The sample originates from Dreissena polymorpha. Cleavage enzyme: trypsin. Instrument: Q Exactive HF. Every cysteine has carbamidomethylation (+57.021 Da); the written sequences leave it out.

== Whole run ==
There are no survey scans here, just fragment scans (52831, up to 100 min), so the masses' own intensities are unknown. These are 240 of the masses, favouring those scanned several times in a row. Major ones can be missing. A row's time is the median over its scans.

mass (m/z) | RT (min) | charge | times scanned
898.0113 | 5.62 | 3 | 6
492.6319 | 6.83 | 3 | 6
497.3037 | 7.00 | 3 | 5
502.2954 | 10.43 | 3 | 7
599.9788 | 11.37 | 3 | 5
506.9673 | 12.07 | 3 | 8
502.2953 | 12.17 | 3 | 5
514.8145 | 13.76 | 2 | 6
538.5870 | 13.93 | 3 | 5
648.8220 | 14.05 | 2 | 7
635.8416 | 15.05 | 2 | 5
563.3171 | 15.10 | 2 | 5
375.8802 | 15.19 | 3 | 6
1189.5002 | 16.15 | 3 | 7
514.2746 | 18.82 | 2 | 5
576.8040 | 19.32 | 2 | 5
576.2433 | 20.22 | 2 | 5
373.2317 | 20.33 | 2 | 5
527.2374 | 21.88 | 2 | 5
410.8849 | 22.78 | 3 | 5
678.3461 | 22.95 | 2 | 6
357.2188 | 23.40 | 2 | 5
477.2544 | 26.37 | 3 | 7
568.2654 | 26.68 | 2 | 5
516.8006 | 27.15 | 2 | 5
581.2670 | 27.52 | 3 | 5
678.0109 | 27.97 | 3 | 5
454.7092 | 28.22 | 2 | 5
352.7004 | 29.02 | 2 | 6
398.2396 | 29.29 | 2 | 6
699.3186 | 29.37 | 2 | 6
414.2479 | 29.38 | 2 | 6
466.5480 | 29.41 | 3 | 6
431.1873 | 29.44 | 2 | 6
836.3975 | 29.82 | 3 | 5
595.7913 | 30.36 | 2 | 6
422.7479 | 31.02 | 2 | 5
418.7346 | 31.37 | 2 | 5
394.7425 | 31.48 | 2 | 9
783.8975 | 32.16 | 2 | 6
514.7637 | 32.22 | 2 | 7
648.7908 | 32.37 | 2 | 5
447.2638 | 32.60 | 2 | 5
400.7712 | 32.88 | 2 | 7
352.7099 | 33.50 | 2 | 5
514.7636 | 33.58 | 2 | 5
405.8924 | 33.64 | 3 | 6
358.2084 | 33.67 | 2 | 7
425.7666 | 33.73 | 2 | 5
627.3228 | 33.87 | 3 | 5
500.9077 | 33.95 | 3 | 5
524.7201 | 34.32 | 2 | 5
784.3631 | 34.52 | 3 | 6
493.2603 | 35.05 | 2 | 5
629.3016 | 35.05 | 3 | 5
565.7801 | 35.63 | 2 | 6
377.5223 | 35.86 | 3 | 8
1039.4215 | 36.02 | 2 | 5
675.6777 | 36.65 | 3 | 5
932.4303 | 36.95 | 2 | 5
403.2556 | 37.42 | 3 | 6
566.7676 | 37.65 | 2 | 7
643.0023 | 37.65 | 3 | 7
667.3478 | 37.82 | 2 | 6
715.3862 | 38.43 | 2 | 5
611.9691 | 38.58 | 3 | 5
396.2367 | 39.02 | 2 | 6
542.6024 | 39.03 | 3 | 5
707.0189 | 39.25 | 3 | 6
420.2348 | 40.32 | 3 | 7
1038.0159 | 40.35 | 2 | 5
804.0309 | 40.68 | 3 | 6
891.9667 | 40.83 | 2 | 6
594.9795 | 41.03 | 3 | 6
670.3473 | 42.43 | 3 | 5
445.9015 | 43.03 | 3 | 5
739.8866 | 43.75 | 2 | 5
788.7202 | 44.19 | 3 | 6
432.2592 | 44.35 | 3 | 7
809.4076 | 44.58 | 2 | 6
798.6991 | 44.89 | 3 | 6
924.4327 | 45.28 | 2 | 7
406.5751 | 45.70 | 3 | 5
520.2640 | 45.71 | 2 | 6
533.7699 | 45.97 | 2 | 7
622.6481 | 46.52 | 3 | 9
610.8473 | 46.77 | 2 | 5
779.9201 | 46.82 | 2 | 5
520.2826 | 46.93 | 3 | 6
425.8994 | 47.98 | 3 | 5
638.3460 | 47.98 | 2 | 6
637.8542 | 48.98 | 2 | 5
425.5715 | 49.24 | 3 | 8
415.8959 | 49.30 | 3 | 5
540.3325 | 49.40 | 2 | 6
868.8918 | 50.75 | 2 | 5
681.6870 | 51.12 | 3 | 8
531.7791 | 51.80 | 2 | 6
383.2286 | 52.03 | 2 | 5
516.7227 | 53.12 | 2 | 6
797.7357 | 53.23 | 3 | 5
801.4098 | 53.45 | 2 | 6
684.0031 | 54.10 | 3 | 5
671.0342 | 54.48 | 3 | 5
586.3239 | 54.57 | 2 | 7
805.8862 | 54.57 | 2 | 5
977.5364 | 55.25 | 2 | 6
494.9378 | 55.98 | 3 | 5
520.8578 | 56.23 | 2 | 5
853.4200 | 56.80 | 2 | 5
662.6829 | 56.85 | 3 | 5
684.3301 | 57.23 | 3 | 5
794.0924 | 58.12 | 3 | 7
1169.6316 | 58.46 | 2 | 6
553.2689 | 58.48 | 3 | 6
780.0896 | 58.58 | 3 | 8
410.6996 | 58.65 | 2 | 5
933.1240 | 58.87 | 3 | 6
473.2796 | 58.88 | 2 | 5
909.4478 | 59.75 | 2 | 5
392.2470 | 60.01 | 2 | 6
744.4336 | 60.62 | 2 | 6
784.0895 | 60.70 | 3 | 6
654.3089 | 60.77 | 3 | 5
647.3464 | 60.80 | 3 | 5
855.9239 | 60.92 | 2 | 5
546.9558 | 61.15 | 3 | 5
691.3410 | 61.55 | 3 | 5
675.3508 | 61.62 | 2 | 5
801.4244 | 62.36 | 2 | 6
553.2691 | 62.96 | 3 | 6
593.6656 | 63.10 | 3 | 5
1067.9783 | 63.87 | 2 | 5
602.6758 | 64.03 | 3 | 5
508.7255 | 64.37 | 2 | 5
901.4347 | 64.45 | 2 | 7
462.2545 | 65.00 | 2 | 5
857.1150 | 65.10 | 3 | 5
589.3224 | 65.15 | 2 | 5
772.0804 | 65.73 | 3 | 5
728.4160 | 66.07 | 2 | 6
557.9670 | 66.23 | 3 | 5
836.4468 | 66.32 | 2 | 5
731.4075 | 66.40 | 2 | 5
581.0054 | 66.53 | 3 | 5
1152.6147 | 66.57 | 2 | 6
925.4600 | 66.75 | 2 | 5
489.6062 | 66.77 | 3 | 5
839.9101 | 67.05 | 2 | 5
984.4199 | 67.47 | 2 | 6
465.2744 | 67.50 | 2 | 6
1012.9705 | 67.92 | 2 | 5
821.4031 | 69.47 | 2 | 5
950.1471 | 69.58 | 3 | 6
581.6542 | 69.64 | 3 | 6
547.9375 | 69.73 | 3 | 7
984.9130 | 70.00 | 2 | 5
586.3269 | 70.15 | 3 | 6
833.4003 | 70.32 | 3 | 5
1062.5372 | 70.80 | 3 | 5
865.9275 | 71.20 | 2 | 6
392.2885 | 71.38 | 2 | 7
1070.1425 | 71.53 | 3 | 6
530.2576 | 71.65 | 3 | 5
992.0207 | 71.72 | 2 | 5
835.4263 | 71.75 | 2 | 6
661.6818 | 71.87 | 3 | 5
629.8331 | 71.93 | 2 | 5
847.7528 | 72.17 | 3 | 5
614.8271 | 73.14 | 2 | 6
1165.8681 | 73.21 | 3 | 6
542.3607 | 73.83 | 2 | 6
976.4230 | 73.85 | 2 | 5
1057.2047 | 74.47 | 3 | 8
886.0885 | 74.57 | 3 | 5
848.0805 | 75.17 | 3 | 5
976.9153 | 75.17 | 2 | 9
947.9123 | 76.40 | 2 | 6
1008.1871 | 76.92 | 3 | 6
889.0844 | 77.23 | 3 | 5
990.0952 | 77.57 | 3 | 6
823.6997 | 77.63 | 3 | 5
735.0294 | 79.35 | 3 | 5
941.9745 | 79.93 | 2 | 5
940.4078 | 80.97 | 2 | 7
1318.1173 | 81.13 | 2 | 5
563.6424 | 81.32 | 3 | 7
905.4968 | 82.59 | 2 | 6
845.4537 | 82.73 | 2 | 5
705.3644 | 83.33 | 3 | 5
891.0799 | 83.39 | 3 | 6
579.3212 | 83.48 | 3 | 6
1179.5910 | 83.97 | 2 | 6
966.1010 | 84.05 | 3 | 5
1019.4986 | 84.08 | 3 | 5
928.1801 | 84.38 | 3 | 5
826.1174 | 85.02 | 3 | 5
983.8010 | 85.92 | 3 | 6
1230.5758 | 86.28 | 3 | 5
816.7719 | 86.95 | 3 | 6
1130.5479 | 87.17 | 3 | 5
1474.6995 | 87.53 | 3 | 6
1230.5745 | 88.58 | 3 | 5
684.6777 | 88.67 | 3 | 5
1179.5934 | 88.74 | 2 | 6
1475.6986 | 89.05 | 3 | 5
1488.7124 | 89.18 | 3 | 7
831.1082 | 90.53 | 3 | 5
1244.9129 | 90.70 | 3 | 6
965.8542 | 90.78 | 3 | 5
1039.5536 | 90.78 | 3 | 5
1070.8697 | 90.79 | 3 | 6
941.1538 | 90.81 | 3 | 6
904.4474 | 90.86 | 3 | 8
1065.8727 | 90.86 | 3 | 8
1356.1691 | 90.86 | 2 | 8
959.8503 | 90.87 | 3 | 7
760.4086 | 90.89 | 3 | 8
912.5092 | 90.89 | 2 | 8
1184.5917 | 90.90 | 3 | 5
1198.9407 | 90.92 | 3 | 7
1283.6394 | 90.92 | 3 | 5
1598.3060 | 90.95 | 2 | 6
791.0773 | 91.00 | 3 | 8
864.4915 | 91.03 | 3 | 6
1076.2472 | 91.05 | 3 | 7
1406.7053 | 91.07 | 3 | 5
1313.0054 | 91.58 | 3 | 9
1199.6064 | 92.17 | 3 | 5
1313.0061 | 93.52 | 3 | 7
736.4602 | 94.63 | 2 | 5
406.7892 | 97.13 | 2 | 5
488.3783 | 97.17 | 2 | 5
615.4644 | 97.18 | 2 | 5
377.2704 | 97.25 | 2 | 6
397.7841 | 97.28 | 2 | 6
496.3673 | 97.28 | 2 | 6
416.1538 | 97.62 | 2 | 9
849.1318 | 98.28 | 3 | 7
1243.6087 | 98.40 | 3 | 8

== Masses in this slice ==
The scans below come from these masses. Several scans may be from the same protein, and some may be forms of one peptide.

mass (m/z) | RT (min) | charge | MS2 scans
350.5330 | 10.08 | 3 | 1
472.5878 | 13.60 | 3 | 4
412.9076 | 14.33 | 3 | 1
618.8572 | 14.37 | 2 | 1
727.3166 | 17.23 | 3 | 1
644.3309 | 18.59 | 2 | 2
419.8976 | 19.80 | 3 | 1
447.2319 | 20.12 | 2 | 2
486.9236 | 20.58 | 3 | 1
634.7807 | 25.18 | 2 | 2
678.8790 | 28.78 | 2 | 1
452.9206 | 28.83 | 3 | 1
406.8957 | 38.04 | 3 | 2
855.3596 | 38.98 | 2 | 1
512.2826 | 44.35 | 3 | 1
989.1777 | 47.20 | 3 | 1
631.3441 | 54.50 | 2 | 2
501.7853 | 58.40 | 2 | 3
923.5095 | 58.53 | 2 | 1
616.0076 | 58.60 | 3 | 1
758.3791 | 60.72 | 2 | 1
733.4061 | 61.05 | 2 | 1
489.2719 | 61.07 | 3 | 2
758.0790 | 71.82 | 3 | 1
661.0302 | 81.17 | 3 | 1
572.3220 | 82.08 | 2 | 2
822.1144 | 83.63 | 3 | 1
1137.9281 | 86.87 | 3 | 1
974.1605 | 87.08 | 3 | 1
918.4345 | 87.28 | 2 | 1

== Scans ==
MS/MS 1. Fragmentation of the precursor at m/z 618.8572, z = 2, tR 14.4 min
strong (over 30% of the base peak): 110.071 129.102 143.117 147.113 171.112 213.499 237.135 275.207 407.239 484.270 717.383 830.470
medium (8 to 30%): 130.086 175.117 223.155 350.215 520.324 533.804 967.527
Peptide: AVVHIVNNDKK
Match probability: 0.99
Competing matches: n/a
From: Coatomer subunit delta (DPMN_076445, A0A9D3YJ31)
Identified fragments:
147.113	y1+
275.207	y2+
717.383	y6+
830.470	y7+
967.527	y8+
484.270	y8++
533.804	y9++
171.112	b2+
407.239	b4+
520.324	b5+
129.102	y1-H2O+
130.086	y1-NH3+
143.117	a2+
237.135	internal VH
350.215	internal VHI
110.071	H immonium

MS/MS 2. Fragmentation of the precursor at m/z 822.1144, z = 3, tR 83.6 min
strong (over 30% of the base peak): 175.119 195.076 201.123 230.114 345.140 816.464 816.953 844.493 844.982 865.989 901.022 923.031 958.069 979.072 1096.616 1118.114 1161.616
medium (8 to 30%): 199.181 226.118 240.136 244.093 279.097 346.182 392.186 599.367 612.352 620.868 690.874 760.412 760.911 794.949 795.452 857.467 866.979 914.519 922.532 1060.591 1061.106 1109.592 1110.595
Peptide: TQDYLLVLYDRLNNLK[Carbamyl]LGGGR
Match probability: 0.35
Competing matches: anything else, probability 0.65
From: Uncharacterized protein (DPMN_034226, A0A9D4M8K8), if the peptide is right
Identified fragments:
175.119	y1+
346.182	y4+
620.868	y11++
816.464	y14++
865.989	y15++
922.532	y16++
979.072	y17++
1060.591	y18++
1118.114	y19++
230.114	b2+
345.140	b3+
1109.592	b9+
690.874	b11++
612.352	y11-NH3++
857.467	y15-NH3++
244.093	internal QD
279.097	internal DY
1110.595	b9+ 13C

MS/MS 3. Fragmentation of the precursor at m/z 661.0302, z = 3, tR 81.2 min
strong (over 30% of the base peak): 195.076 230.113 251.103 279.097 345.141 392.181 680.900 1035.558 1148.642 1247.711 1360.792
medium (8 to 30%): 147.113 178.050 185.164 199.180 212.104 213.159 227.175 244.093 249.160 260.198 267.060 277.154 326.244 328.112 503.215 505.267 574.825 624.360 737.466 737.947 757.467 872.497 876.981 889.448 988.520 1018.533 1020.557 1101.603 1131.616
Peptide: TQDYLLVLYDRLNNLK
Match probability: 0.99
Competing matches: n/a
From: Uncharacterized protein (DPMN_034226, A0A9D4M8K8)
Identified fragments:
147.113	y1+
260.198	y2+
757.467	y6+
872.497	y7+
1035.558	y8+
1148.642	y9+
574.825	y9++
1247.711	y10+
624.360	y10++
1360.792	y11+
680.900	y11++
230.113	b2+
345.141	b3+
1018.533	y8-NH3+
1131.616	y9-NH3+
212.104	b2-H2O+
328.112	b3-NH3+
185.164	internal LV-CO
199.180	internal LL-CO
213.159	internal LV
227.175	internal LL
244.093	internal QD
249.160	internal YL-CO
251.103	internal DY-CO
277.154	internal YL
279.097	internal DY
326.244	internal LLV
392.181	internal DYL
505.267	internal DYLL

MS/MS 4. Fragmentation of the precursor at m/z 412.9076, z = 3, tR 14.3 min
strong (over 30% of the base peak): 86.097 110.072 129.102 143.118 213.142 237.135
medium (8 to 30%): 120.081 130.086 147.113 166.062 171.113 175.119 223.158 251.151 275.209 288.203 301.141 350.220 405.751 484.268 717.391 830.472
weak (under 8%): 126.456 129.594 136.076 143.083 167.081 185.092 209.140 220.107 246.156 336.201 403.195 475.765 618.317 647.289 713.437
Same neutral mass as scan 1, at another charge and at about the same time. Shared peaks include that scan's b2+, y1+, y2+, y6+, y7+ and y8++.
Peptide: AVVHIVNNDKK
Match probability: 0.99
Competing matches: n/a
From: Coatomer subunit delta (DPMN_076445, A0A9D3YJ31)
Identified fragments:
147.113	y1+
275.209	y2+
618.317	y5+
717.391	y6+
830.472	y7+
484.268	y8++
171.113	b2+
129.102	y1-H2O+
130.086	y1-NH3+
129.594	y2-NH3++
475.765	y8-NH3++
143.118	a2+
209.140	internal VH-CO
237.135	internal VH
251.151	internal HI
336.201	internal VVH
350.220	internal VHI
86.097	L/I immonium
110.072	H immonium

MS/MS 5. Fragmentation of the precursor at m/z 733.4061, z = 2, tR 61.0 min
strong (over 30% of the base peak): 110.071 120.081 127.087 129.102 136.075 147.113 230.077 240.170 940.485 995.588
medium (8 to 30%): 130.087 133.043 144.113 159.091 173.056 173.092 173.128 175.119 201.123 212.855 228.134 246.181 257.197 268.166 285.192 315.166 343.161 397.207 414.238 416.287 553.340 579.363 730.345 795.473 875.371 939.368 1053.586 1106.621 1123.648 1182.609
Peptide: DGGLQSLELHGIVK
Match probability: 0.99
Competing matches: n/a
From: Coatomer subunit delta (DPMN_076445, A0A9D3YJ31)
Identified fragments:
147.113	y1+
246.181	y2+
416.287	y4+
553.340	y5+
795.473	y7+
995.588	y9+
1123.648	y10+
173.056	b2+
230.077	b3+
343.161	b4+
129.102	y1-H2O+
130.087	y1-NH3+
1106.621	y10-NH3+
315.166	a4+
228.134	internal GGL
110.071	H immonium

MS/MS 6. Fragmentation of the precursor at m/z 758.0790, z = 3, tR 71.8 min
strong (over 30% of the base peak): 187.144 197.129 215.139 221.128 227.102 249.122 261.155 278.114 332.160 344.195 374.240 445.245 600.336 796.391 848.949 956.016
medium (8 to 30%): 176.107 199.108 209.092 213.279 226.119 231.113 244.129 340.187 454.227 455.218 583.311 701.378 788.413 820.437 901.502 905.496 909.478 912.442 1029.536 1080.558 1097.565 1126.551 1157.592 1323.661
Peptide: ITFTIGPIRQEDLSTPELNK
Match probability: 0.99
Competing matches: n/a
From: Uncharacterized protein (DPMN_034226, A0A9D4M8K8)
Identified fragments:
261.155	y2+
374.240	y3+
600.336	y5+
701.378	y6+
788.413	y7+
901.502	y8+
820.437	y14++
848.949	y15++
905.496	y16++
956.016	y17++
1029.536	y18++
215.139	b2+
244.129	y2-NH3+
583.311	y5-NH3+
197.129	b2-H2O+
344.195	b3-H2O+
445.245	b4-H2O+
187.144	a2+
199.108	internal TP
209.092	internal PE-H2O
221.128	internal TF-CO
227.102	internal PE
231.113	internal TF-H2O
249.122	internal TF
340.187	internal PEL
454.227	internal PELN

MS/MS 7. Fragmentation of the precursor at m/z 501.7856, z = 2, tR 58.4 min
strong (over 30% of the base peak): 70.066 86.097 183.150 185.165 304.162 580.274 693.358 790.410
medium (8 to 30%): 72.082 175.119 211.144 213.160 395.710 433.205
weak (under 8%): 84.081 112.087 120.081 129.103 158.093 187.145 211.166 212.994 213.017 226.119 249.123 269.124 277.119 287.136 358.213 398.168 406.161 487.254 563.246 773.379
Peptide: IVPIFEER
Match probability: 0.99
Competing matches: n/a
From: alpha-L-fucosidase (DPMN_150075, A0A9D4J1P8)
Identified fragments:
175.119	y1+
304.162	y2+
433.205	y3+
580.274	y4+
693.358	y5+
790.410	y6+
395.710	y6++
213.160	b2+
158.093	y1-NH3+
287.136	y2-NH3+
563.246	y4-NH3+
773.379	y6-NH3+
185.165	a2+
183.150	internal PI-CO
211.144	internal PI
249.123	internal FE-CO
277.119	internal FE
358.213	internal PIF
406.161	internal FEE
487.254	internal PIFE
70.066	P immonium
72.082	V immonium
86.097	L/I immonium
112.087	R-NH3 immonium
120.081	F immonium

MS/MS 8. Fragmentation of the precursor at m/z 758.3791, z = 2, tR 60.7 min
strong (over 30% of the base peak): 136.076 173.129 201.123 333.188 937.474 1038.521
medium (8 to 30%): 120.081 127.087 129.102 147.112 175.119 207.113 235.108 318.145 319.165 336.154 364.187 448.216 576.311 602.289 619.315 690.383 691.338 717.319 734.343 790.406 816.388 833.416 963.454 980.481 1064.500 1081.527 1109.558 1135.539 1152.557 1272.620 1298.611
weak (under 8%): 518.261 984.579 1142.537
Peptide: SIYATFVDK[Carbamyl]DTGR
Match probability: 0.90
Competing matches: n/a
From: Uncharacterized protein (DPMN_034226, A0A9D4M8K8)
Identified fragments:
175.119	y1+
333.188	y3+
448.216	y4+
619.315	y5+
734.343	y6+
833.416	y7+
980.481	y8+
1081.527	y9+
1152.557	y10+
201.123	b2+
364.187	b3+
602.289	y5-NH3+
717.319	y6-NH3+
816.388	y7-NH3+
963.454	y8-NH3+
1064.500	y9-NH3+
1135.539	y10-NH3+
1298.611	y11-NH3+
518.261	b5-H2O+
173.129	a2+
207.113	internal YA-CO
235.108	internal YA
318.145	internal YAT-H2O
336.154	internal YAT
120.081	F immonium
136.076	Y immonium

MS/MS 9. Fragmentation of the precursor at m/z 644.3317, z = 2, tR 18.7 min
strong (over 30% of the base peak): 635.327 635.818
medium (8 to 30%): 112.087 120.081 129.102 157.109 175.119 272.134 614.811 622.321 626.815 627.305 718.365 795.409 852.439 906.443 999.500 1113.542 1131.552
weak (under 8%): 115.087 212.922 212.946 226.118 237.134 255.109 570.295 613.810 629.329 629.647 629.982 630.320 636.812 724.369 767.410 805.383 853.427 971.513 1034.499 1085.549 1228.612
Peptide: RPQTSPGAGFNR
Match probability: 0.99
Competing matches: n/a
From: Uncharacterized protein (DPMN_034226, A0A9D4M8K8)
Identified fragments:
175.119	y1+
718.365	y7+
906.443	y9+
1034.499	y10+
1131.552	y11+
570.295	b5+
724.369	b7+
795.409	b8+
852.439	b9+
999.500	b10+
1113.542	b11+
157.109	y1-H2O+
272.134	y2-NH3+
237.134	b2-NH3+
767.410	a8+
1085.549	a11+
635.327	precursor-H2O++
635.818	precursor-NH3++
226.118	internal PQ
112.087	R-NH3 immonium
120.081	F immonium

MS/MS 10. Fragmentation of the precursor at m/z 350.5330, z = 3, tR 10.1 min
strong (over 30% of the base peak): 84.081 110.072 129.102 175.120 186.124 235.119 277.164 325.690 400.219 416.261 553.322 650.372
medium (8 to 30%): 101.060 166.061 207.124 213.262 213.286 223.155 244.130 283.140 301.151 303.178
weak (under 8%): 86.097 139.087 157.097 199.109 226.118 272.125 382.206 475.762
Peptide: VGKDPHIQR
Match probability: 0.99
Competing matches: n/a
From: PH domain-containing protein (DPMN_015267, A0A9D4S5E9)
Identified fragments:
175.120	y1+
303.178	y2+
416.261	y3+
553.322	y4+
277.164	y4++
650.372	y5+
325.690	y5++
475.762	y8++
157.097	b2+
400.219	b4+
139.087	b2-H2O+
382.206	b4-H2O+
129.102	a2+
186.124	internal GK
207.124	internal PH-CO
235.119	internal PH
244.130	internal KD
301.151	internal GKD
84.081	K-NH3 immonium
86.097	L/I immonium
110.072	H immonium

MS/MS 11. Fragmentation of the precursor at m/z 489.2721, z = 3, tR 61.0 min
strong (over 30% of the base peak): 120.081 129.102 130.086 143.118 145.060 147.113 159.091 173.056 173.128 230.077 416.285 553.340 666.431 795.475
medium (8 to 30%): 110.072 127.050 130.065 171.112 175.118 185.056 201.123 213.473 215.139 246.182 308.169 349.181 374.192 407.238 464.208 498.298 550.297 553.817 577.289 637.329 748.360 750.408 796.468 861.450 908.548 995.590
The same neutral mass as scan 5, in a different charge state and at about the same time. The peaks in common include that scan's b2+, b3+, y1+, y2+, y4+, y5+, y7+ and y9+.
Peptide: DGGLQSLELHGIVK
Match probability: 0.99
Competing matches: n/a
From: Coatomer subunit delta (DPMN_076445, A0A9D3YJ31)
Identified fragments:
147.113	y1+
246.182	y2+
416.285	y4+
553.340	y5+
666.431	y6+
795.475	y7+
908.548	y8+
995.590	y9+
498.298	y9++
173.056	b2+
230.077	b3+
129.102	y1-H2O+
130.086	y1-NH3+
553.817	y10-NH3++
145.060	a2+
143.118	internal GL-CO
171.112	internal GL
173.128	internal SL-CO
201.123	internal SL
308.169	internal LHG
407.238	internal HGIV
110.072	H immonium

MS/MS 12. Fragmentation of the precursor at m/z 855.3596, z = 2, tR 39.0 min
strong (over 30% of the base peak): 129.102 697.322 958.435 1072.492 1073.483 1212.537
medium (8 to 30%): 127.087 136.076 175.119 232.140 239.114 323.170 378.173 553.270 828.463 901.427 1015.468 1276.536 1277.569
Peptide: TGAGM[Oxidation]GM[Oxidation]GGGGFGSSSFGR
Match probability: 0.90
Competing matches: n/a
From: Coatomer subunit delta (DPMN_076445, A0A9D3YJ31)
Identified fragments:
175.119	y1+
232.140	y2+
553.270	y5+
697.322	y7+
901.427	y9+
958.435	y10+
1015.468	y11+
1072.492	y12+
1276.536	y14+
1212.537	y14-CH4SO+

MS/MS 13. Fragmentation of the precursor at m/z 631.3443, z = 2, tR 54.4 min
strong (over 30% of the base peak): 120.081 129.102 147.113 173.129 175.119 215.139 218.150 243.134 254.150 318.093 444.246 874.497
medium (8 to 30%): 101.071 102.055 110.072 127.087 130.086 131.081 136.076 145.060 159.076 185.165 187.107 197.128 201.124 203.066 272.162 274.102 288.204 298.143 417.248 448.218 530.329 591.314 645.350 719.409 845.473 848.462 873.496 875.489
Peptide: unidentified

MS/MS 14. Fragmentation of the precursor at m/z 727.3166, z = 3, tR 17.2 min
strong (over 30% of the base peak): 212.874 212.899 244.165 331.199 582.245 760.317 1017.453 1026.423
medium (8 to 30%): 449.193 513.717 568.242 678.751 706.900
Peptide: RGGGETSDHEHPVDMEDSPK
Match probability: 0.90
Competing matches: n/a
From: PH domain-containing protein (DPMN_015267, A0A9D4S5E9)
Identified fragments:
244.165	y2+
331.199	y3+
1017.453	y9+
760.317	b8+
449.193	b9++
1026.423	b10+
513.717	b10++
582.245	b11++

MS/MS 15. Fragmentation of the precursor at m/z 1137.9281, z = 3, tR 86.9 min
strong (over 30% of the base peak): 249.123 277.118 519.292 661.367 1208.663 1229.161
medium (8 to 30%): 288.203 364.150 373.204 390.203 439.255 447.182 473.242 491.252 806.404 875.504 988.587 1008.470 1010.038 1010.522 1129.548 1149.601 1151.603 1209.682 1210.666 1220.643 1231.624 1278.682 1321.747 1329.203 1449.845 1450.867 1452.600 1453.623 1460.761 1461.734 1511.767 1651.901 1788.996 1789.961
Peptide: FEITFDTVPILDTEHSDKLGYITLPFEIR isolated at M+2
Match probability: 0.99
Competing matches: n/a
From: Uncharacterized protein (DPMN_034226, A0A9D4M8K8)
Identified fragments:
288.203	y2+
661.367	y5+
875.504	y7+
988.587	y8+
1208.663	y10+
1321.747	y11+
1449.845	y12+
1651.901	y14+
1788.996	y15+
1010.038	y17++
1229.161	y21++
1278.682	y22++
1329.203	y23++
277.118	b2+
390.203	b3+
491.252	b4+
1220.643	y21-NH3++
473.242	b4-H2O+
249.123	a2+
364.150	internal TFD
439.255	internal PILD

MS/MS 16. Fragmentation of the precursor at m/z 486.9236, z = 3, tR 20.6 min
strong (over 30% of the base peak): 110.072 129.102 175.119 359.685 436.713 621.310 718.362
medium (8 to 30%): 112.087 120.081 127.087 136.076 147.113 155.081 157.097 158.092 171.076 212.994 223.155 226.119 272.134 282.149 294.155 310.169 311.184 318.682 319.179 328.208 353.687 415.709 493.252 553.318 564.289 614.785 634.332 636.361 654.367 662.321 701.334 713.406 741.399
Against scan 9, the neutral mass is about 171.10 Da heavier. Shared peaks include that scan's y1+ and y7+. Shifted by that mass: scan 9's b5+ to 741.399 (b6+ here).
Peptide: K[Carbamyl]RPQTSPGAGFNR
Match probability: 0.75
Competing matches: [Carbamyl]-KRPQTSPGAGFNR, probability 0.10
The fragments leave the site open.
From: Uncharacterized protein (DPMN_034226, A0A9D4M8K8)
Identified fragments (best match):
175.119	y1+
493.252	y4+
564.289	y5+
621.310	y6+
718.362	y7+
359.685	y7++
328.208	b2+
553.318	b4+
654.367	b5+
741.399	b6+
158.092	y1-NH3+
272.134	y2-NH3+
701.334	y7-NH3+
311.184	b2-NH3+
636.361	b5-H2O+
318.682	b5-H2O++
713.406	a6+
127.087	internal PG-CO
155.081	internal PG
226.119	internal PQ
112.087	R-NH3 immonium
120.081	F immonium

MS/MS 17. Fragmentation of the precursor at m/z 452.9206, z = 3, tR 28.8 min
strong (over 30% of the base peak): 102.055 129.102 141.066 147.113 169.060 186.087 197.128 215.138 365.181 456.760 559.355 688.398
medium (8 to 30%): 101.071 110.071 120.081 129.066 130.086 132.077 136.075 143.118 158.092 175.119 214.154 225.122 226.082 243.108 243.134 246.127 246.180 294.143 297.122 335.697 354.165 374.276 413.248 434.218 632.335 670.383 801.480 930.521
Peptide: ANQIEIEGQKVK
Match probability: 0.99
Competing matches: n/a
From: Uncharacterized protein (DPMN_034226, A0A9D4M8K8)
Identified fragments:
147.113	y1+
246.180	y2+
374.276	y3+
559.355	y5+
688.398	y6+
801.480	y7+
930.521	y8+
186.087	b2+
129.102	y1-H2O+
130.086	y1-NH3+
670.383	y6-H2O+
335.697	y6-H2O++
456.760	y8-H2O++
169.060	b2-NH3+
297.122	b3-NH3+
158.092	a2+
413.248	internal GQKV
101.071	Q immonium
102.055	E immonium

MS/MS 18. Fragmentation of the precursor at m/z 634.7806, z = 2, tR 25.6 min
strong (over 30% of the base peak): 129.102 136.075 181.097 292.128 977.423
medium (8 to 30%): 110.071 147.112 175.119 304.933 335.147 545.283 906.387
Peptide: YQASNCPICR
Match probability: 0.99
Competing matches: n/a
From: RING-type E3 ubiquitin transferase (DPMN_026627, A0A9D4RCX1)
Identified fragments:
175.119	y1+
335.147	y2+
545.283	y4+
906.387	y7+
977.423	y8+
292.128	b2+
136.075	Y immonium

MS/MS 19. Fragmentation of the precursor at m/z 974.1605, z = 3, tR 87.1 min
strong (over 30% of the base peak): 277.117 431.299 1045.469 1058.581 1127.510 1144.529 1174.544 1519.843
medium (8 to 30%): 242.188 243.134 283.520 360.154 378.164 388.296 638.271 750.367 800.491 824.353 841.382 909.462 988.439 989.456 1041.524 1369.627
Peptide: QHNFQWFGVLEFETVEEAQAVLK[Carbamyl]K
Match probability: 0.40
Competing matches: anything else, probability 0.60
From: Uncharacterized protein (DPMN_034226, A0A9D4M8K8), if the peptide is right
Identified fragments:
431.299	y3+
800.491	y7+
1058.581	y9+
841.382	b6+
988.439	b7+
1045.469	b8+
1144.529	b9+
638.271	b5-NH3+
824.353	b6-NH3+
1127.510	b9-NH3+
1369.627	b11-NH3+
243.134	internal LE
277.117	internal EF
360.154	internal FET-H2O
378.164	internal FET

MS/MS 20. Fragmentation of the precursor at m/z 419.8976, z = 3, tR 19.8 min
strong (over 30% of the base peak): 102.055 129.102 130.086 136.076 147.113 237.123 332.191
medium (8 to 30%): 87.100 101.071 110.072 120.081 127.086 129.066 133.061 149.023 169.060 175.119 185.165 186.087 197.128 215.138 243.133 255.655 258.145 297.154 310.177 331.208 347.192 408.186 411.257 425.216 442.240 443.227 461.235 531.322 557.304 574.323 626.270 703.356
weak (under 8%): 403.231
Peptide: KANQIEIEGQK
Match probability: 0.99
Competing matches: n/a
From: Uncharacterized protein (DPMN_034226, A0A9D4M8K8)
Identified fragments:
147.113	y1+
332.191	y3+
461.235	y4+
574.323	y5+
703.356	y6+
442.240	b4+
129.102	y1-H2O+
130.086	y1-NH3+
258.145	y2-NH3+
443.227	y4-H2O+
297.154	b3-NH3+
425.216	b4-NH3+
101.071	Q immonium
102.055	E immonium

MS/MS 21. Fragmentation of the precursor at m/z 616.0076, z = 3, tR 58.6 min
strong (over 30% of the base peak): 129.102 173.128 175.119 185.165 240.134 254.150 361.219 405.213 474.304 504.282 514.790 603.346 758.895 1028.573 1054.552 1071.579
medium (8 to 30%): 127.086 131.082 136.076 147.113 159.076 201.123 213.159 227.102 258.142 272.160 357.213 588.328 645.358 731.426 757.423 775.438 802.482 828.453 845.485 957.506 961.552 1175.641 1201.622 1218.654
Peptide: ASLVEKFPEAK[Carbamyl]EISVR
Match probability: 0.70
Competing matches: ASLVEK[Carbamyl]FPEAKEISVR, probability 0.20
The fragments leave the site open.
From: Uncharacterized protein (DPMN_034226, A0A9D4M8K8)
Identified fragments (best match):
175.119	y1+
361.219	y3+
474.304	y4+
603.346	y5+
845.485	y7+
1071.579	y9+
1218.654	y10+
159.076	b2+
272.160	b3+
775.438	b7+
828.453	y7-NH3+
957.506	y8-NH3+
1201.622	y10-NH3+
254.150	b3-H2O+
757.423	b7-H2O+
1054.552	b10-H2O+
131.082	a2+
173.128	internal SL-CO
185.165	internal LV-CO
201.123	internal SL
213.159	internal LV
227.102	internal PE
357.213	internal VEK
405.213	internal EKF
504.282	internal VEKF

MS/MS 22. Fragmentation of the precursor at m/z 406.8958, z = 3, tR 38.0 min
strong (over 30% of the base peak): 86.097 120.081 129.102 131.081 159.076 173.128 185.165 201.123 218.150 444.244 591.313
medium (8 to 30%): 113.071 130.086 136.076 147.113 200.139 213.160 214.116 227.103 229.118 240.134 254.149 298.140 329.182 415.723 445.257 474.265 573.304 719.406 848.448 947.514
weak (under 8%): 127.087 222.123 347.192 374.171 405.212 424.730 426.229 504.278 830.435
Peptide: ASLVEKFPEAK
Match probability: 0.99
Competing matches: n/a
From: Uncharacterized protein (DPMN_034226, A0A9D4M8K8)
Identified fragments:
147.113	y1+
218.150	y2+
347.192	y3+
444.244	y4+
591.313	y5+
719.406	y6+
848.448	y7+
424.730	y7++
947.514	y8+
474.265	y8++
159.076	b2+
129.102	y1-H2O+
130.086	y1-NH3+
200.139	y2-H2O+
201.123	y2-NH3+
329.182	y3-H2O+
214.116	y4-NH3++
573.304	y5-H2O+
830.435	y7-H2O+
415.723	y7-H2O++
254.149	b3-H2O+
131.081	a2+
185.165	internal LV-CO
213.160	internal LV
227.103	internal PE
229.118	internal VE
298.140	internal PEA
374.171	internal FPE
405.212	internal EKF
504.278	internal VEKF
86.097	L/I immonium
120.081	F immonium

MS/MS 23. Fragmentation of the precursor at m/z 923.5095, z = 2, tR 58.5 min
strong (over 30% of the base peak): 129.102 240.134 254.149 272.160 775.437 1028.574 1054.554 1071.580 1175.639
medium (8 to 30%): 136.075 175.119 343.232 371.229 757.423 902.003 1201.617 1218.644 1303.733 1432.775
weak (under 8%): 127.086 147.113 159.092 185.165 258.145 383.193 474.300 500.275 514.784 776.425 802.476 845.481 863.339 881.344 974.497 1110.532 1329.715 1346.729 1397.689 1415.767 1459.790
Compared with scan 22, the neutral mass is about 627.34 Da heavier. Shifted by that mass: that scan's y2+ to 845.481 (y7+ here), y4+ to 1071.580 (y9+ here), y5+ to 1218.644 (y10+ here), y6+ to 1346.729 (y11+ here).
Peptide: ASLVEKFPEAK[Carbamyl]EISVR
Match probability: 0.75
Competing matches: anything else, probability 0.25
From: Uncharacterized protein (DPMN_034226, A0A9D4M8K8), if the peptide is right
Identified fragments:
175.119	y1+
474.300	y4+
845.481	y7+
1071.580	y9+
1218.644	y10+
1346.729	y11+
272.160	b3+
371.229	b4+
500.275	b5+
775.437	b7+
1201.617	y10-NH3+
1329.715	y11-NH3+
254.149	b3-H2O+
757.423	b7-H2O+
1054.554	b10-H2O+
343.232	a4+
240.134	internal EK-H2O
258.145	internal EK

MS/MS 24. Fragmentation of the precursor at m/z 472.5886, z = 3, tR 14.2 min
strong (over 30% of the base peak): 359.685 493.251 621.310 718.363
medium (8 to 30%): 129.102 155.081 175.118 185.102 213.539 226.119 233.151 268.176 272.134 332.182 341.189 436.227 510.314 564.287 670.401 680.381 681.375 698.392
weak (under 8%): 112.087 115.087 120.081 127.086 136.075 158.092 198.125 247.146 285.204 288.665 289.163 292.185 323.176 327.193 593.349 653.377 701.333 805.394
Compared with scan 9, the neutral mass is about 128.10 Da heavier. Recurring here: that scan's y1+ and y7+. Moved by the same mass: scan 9's b5+ to 698.392 (b6+ here).
Peptide: KRPQTSPGAGFNR
Match probability: 0.99
Competing matches: n/a
From: Uncharacterized protein (DPMN_034226, A0A9D4M8K8)
Identified fragments:
175.118	y1+
289.163	y2+
436.227	y3+
493.251	y4+
564.287	y5+
621.310	y6+
718.363	y7+
359.685	y7++
805.394	y8+
285.204	b2+
510.314	b4+
698.392	b6+
158.092	y1-NH3+
272.134	y2-NH3+
701.333	y7-NH3+
268.176	b2-NH3+
247.146	b4-NH3++
593.349	b5-H2O+
680.381	b6-H2O+
681.375	b6-NH3+
341.189	b6-NH3++
670.401	a6+
127.086	internal PG-CO
155.081	internal PG
198.125	internal PQ-CO
226.119	internal PQ
112.087	R-NH3 immonium
120.081	F immonium

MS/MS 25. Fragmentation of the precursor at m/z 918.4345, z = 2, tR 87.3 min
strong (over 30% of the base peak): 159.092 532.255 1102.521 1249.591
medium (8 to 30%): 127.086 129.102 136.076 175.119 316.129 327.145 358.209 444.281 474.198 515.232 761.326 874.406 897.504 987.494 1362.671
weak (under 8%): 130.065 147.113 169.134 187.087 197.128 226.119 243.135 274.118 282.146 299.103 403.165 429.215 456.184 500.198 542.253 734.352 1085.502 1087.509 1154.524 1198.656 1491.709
Peptide: ASWELFDILNDPMER
Match probability: 0.99
Competing matches: n/a
From: Sulfatase N-terminal domain-containing protein (DPMN_027439, A0A9D4RDG2)
Identified fragments:
175.119	y1+
532.255	y4+
761.326	y6+
874.406	y7+
987.494	y8+
1102.521	y9+
1249.591	y10+
1362.671	y11+
1491.709	y12+
474.198	b4+
734.352	b6+
515.232	y4-NH3+
1085.502	y9-NH3+
327.145	b3-H2O+
456.184	b4-H2O+
243.135	internal EL
274.118	internal SW
316.129	internal WE
429.215	internal WEL
159.092	W immonium

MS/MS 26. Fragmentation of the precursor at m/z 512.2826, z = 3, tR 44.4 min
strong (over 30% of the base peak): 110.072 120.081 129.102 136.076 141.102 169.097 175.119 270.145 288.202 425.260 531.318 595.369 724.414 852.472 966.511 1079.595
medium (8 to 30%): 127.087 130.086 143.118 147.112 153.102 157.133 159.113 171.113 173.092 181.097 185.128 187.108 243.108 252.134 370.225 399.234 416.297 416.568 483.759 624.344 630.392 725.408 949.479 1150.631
Peptide: VSTPAINQEGIHIR
Match probability: 0.99
Competing matches: n/a
From: Coatomer subunit delta (DPMN_076445, A0A9D3YJ31)
Identified fragments:
175.119	y1+
288.202	y2+
425.260	y3+
595.369	y5+
724.414	y6+
852.472	y7+
966.511	y8+
483.759	y8++
1079.595	y9+
1150.631	y10+
624.344	y11++
416.568	y11+++
187.108	b2+
949.479	y8-NH3+
169.097	b2-H2O+
270.145	b3-H2O+
159.113	a2+
143.118	internal GI-CO
157.133	internal AI-CO
171.113	internal GI
185.128	internal AI
243.108	internal NQ
110.072	H immonium

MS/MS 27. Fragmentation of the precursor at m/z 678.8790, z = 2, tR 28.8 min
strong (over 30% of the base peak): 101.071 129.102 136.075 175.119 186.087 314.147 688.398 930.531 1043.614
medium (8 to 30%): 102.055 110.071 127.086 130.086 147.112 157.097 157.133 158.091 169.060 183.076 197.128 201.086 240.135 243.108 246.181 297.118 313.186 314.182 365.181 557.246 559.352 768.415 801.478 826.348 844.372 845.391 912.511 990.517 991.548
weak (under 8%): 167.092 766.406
The same neutral mass as scan 17, at another charge and at about the same time. The peaks in common include scan 17's b2+, y1+, y2+, y5+, y6+, y7+ and y8+.
Peptide: ANQIEIEGQKVK
Match probability: 0.99
Competing matches: n/a
From: Uncharacterized protein (DPMN_034226, A0A9D4M8K8)
Identified fragments:
147.112	y1+
246.181	y2+
559.352	y5+
688.398	y6+
801.478	y7+
930.531	y8+
1043.614	y9+
186.087	b2+
314.147	b3+
129.102	y1-H2O+
130.086	y1-NH3+
912.511	y8-H2O+
169.060	b2-NH3+
297.118	b3-NH3+
158.091	a2+
243.108	internal NQ
314.182	internal GQK
101.071	Q immonium
102.055	E immonium

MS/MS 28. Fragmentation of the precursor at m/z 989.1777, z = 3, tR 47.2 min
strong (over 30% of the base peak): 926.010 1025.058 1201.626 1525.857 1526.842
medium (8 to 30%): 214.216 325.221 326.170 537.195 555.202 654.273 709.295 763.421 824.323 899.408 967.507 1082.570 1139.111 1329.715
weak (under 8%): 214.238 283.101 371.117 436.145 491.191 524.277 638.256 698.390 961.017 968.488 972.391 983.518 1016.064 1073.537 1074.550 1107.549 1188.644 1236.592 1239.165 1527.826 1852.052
Peptide: QGDSTTVIDPTPVEPVKPAYTAPSRPGGK
Match probability: 0.90
Competing matches: n/a
From: Coatomer subunit delta (DPMN_076445, A0A9D3YJ31)
Identified fragments:
698.390	y7+
1201.626	y12+
1329.715	y13+
1525.857	y15+
763.421	y15++
926.010	y18++
1025.058	y20++
1082.570	y21++
1139.111	y22++
1188.644	y23++
1239.165	y24++
283.101	b3-H2O+
371.117	b4-NH3+
899.408	b9-H2O+
325.221	internal PVK
326.170	internal IDP

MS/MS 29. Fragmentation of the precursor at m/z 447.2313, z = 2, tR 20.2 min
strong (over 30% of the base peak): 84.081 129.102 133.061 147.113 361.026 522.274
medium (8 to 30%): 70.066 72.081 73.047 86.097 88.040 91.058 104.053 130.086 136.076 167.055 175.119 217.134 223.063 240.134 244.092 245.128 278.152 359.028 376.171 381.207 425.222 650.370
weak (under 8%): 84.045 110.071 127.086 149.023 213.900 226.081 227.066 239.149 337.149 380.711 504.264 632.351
Peptide: DQKPFMK
Match probability: 0.99
Competing matches: n/a
From: Uncharacterized protein (DPMN_034226, A0A9D4M8K8)
Identified fragments:
147.113	y1+
278.152	y2+
425.222	y3+
522.274	y4+
650.370	y5+
244.092	b2+
129.102	y1-H2O+
130.086	y1-NH3+
504.264	y4-H2O+
381.207	y6-NH3++
226.081	b2-H2O+
227.066	b2-NH3+
88.040	a1+
376.171	internal PFM
70.066	P immonium
84.045	Q-NH3 immonium
84.081	K-NH3 immonium
104.053	M immonium

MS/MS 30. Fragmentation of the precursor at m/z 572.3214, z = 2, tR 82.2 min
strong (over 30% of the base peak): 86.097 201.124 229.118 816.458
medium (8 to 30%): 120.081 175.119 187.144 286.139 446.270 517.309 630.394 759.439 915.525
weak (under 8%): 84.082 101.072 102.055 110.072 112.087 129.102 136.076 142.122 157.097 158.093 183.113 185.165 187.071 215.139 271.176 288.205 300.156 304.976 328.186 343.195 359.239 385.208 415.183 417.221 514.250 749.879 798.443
Peptide: DLVGELASAIR
Match probability: 0.99
Competing matches: n/a
From: alpha-L-fucosidase (DPMN_150075, A0A9D4J1P8)
Identified fragments:
175.119	y1+
288.205	y2+
359.239	y3+
446.270	y4+
517.309	y5+
630.394	y6+
759.439	y7+
816.458	y8+
915.525	y9+
229.118	b2+
328.186	b3+
385.208	b4+
514.250	b5+
158.093	y1-NH3+
271.176	y2-NH3+
798.443	y8-H2O+
201.124	a2+
129.102	internal VG-CO
157.097	internal VG
187.071	internal GE
286.139	internal VGE
300.156	internal GEL
343.195	internal LASA
86.097	L/I immonium
102.055	E immonium
112.087	R-NH3 immonium

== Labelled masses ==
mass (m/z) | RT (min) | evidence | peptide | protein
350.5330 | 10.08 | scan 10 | VGKDPHIQR | PH domain-containing protein (A0A9D4S5E9)
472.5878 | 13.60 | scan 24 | KRPQTSPGAGFNR | Uncharacterized protein (A0A9D4M8K8)
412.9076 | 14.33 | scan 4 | AVVHIVNNDKK | Coatomer subunit delta (A0A9D3YJ31)
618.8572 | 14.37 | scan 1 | AVVHIVNNDKK | Coatomer subunit delta (A0A9D3YJ31)
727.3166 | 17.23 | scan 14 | RGGGETSDHEHPVDMEDSPK | PH domain-containing protein (A0A9D4S5E9)
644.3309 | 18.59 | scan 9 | RPQTSPGAGFNR | Uncharacterized protein (A0A9D4M8K8)
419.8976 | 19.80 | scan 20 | KANQIEIEGQK | Uncharacterized protein (A0A9D4M8K8)
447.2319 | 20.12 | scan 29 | DQKPFMK | Uncharacterized protein (A0A9D4M8K8)
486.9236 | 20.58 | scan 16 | K[Carbamyl]RPQTSPGAGFNR (site uncertain) | Uncharacterized protein (A0A9D4M8K8)
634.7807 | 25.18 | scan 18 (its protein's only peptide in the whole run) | YQASNCPICR | RING-type E3 ubiquitin transferase (A0A9D4RCX1) (rests on one peptide)
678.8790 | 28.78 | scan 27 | ANQIEIEGQKVK | Uncharacterized protein (A0A9D4M8K8)
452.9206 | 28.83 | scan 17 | ANQIEIEGQKVK | Uncharacterized protein (A0A9D4M8K8)
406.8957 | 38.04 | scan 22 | ASLVEKFPEAK | Uncharacterized protein (A0A9D4M8K8)
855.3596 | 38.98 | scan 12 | TGAGM[Oxidation]GM[Oxidation]GGGGFGSSSFGR | Coatomer subunit delta (A0A9D3YJ31)
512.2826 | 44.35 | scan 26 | VSTPAINQEGIHIR | Coatomer subunit delta (A0A9D3YJ31)
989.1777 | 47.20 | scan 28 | QGDSTTVIDPTPVEPVKPAYTAPSRPGGK | Coatomer subunit delta (A0A9D3YJ31)
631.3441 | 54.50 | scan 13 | unknown | -
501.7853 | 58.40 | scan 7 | IVPIFEER | alpha-L-fucosidase (A0A9D4J1P8)
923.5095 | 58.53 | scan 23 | ASLVEKFPEAK[Carbamyl]EISVR (uncertain) | Uncharacterized protein (A0A9D4M8K8), if the peptide is right
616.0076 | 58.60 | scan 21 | ASLVEKFPEAK[Carbamyl]EISVR (site uncertain) | Uncharacterized protein (A0A9D4M8K8)
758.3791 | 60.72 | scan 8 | SIYATFVDK[Carbamyl]DTGR | Uncharacterized protein (A0A9D4M8K8)
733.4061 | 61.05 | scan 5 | DGGLQSLELHGIVK | Coatomer subunit delta (A0A9D3YJ31)
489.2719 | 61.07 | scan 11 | DGGLQSLELHGIVK | Coatomer subunit delta (A0A9D3YJ31)
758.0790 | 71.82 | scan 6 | ITFTIGPIRQEDLSTPELNK | Uncharacterized protein (A0A9D4M8K8)
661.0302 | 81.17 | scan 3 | TQDYLLVLYDRLNNLK | Uncharacterized protein (A0A9D4M8K8)
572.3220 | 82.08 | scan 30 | DLVGELASAIR | alpha-L-fucosidase (A0A9D4J1P8)
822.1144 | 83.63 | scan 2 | TQDYLLVLYDRLNNLK[Carbamyl]LGGGR (only a guess) | Uncharacterized protein (A0A9D4M8K8), if the peptide is right
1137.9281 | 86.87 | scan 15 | FEITFDTVPILDTEHSDKLGYITLPFEIR isolated at M+2 | Uncharacterized protein (A0A9D4M8K8)
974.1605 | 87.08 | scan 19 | QHNFQWFGVLEFETVEEAQAVLK[Carbamyl]K (only a guess) | Uncharacterized protein (A0A9D4M8K8), if the peptide is right
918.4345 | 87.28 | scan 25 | ASWELFDILNDPMER | Sulfatase N-terminal domain-containing protein (A0A9D4RDG2)

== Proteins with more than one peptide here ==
- Scans 1, 4, 5, 11, 12, 26 and 28: 5 peptides of Coatomer subunit delta (DPMN_076445, A0A9D3YJ31). These scans cover residues 159-206, 247-260, 272-285 and 296-306 of its 494 residues.
- Scans 3, 6, 8, 9, 15, 16, 17, 20, 21, 22, 24, 27 and 29: 11 peptides of Uncharacterized protein (DPMN_034226, A0A9D4M8K8). These scans cover residues 6-25, 33-77, 124-152, 176-188 and 206-225 of its 341 residues. Scans 2, 19 and 23 may belong here too.
- Scans 7 and 30: 2 peptides of alpha-L-fucosidase (DPMN_150075, A0A9D4J1P8). These scans cover residues 147-157 and 332-339 of its 458 residues.
- Scans 10 and 14: 2 peptides of PH domain-containing protein (DPMN_015267, A0A9D4S5E9). These scans cover residues 10-29 and 340-348 of its 398 residues.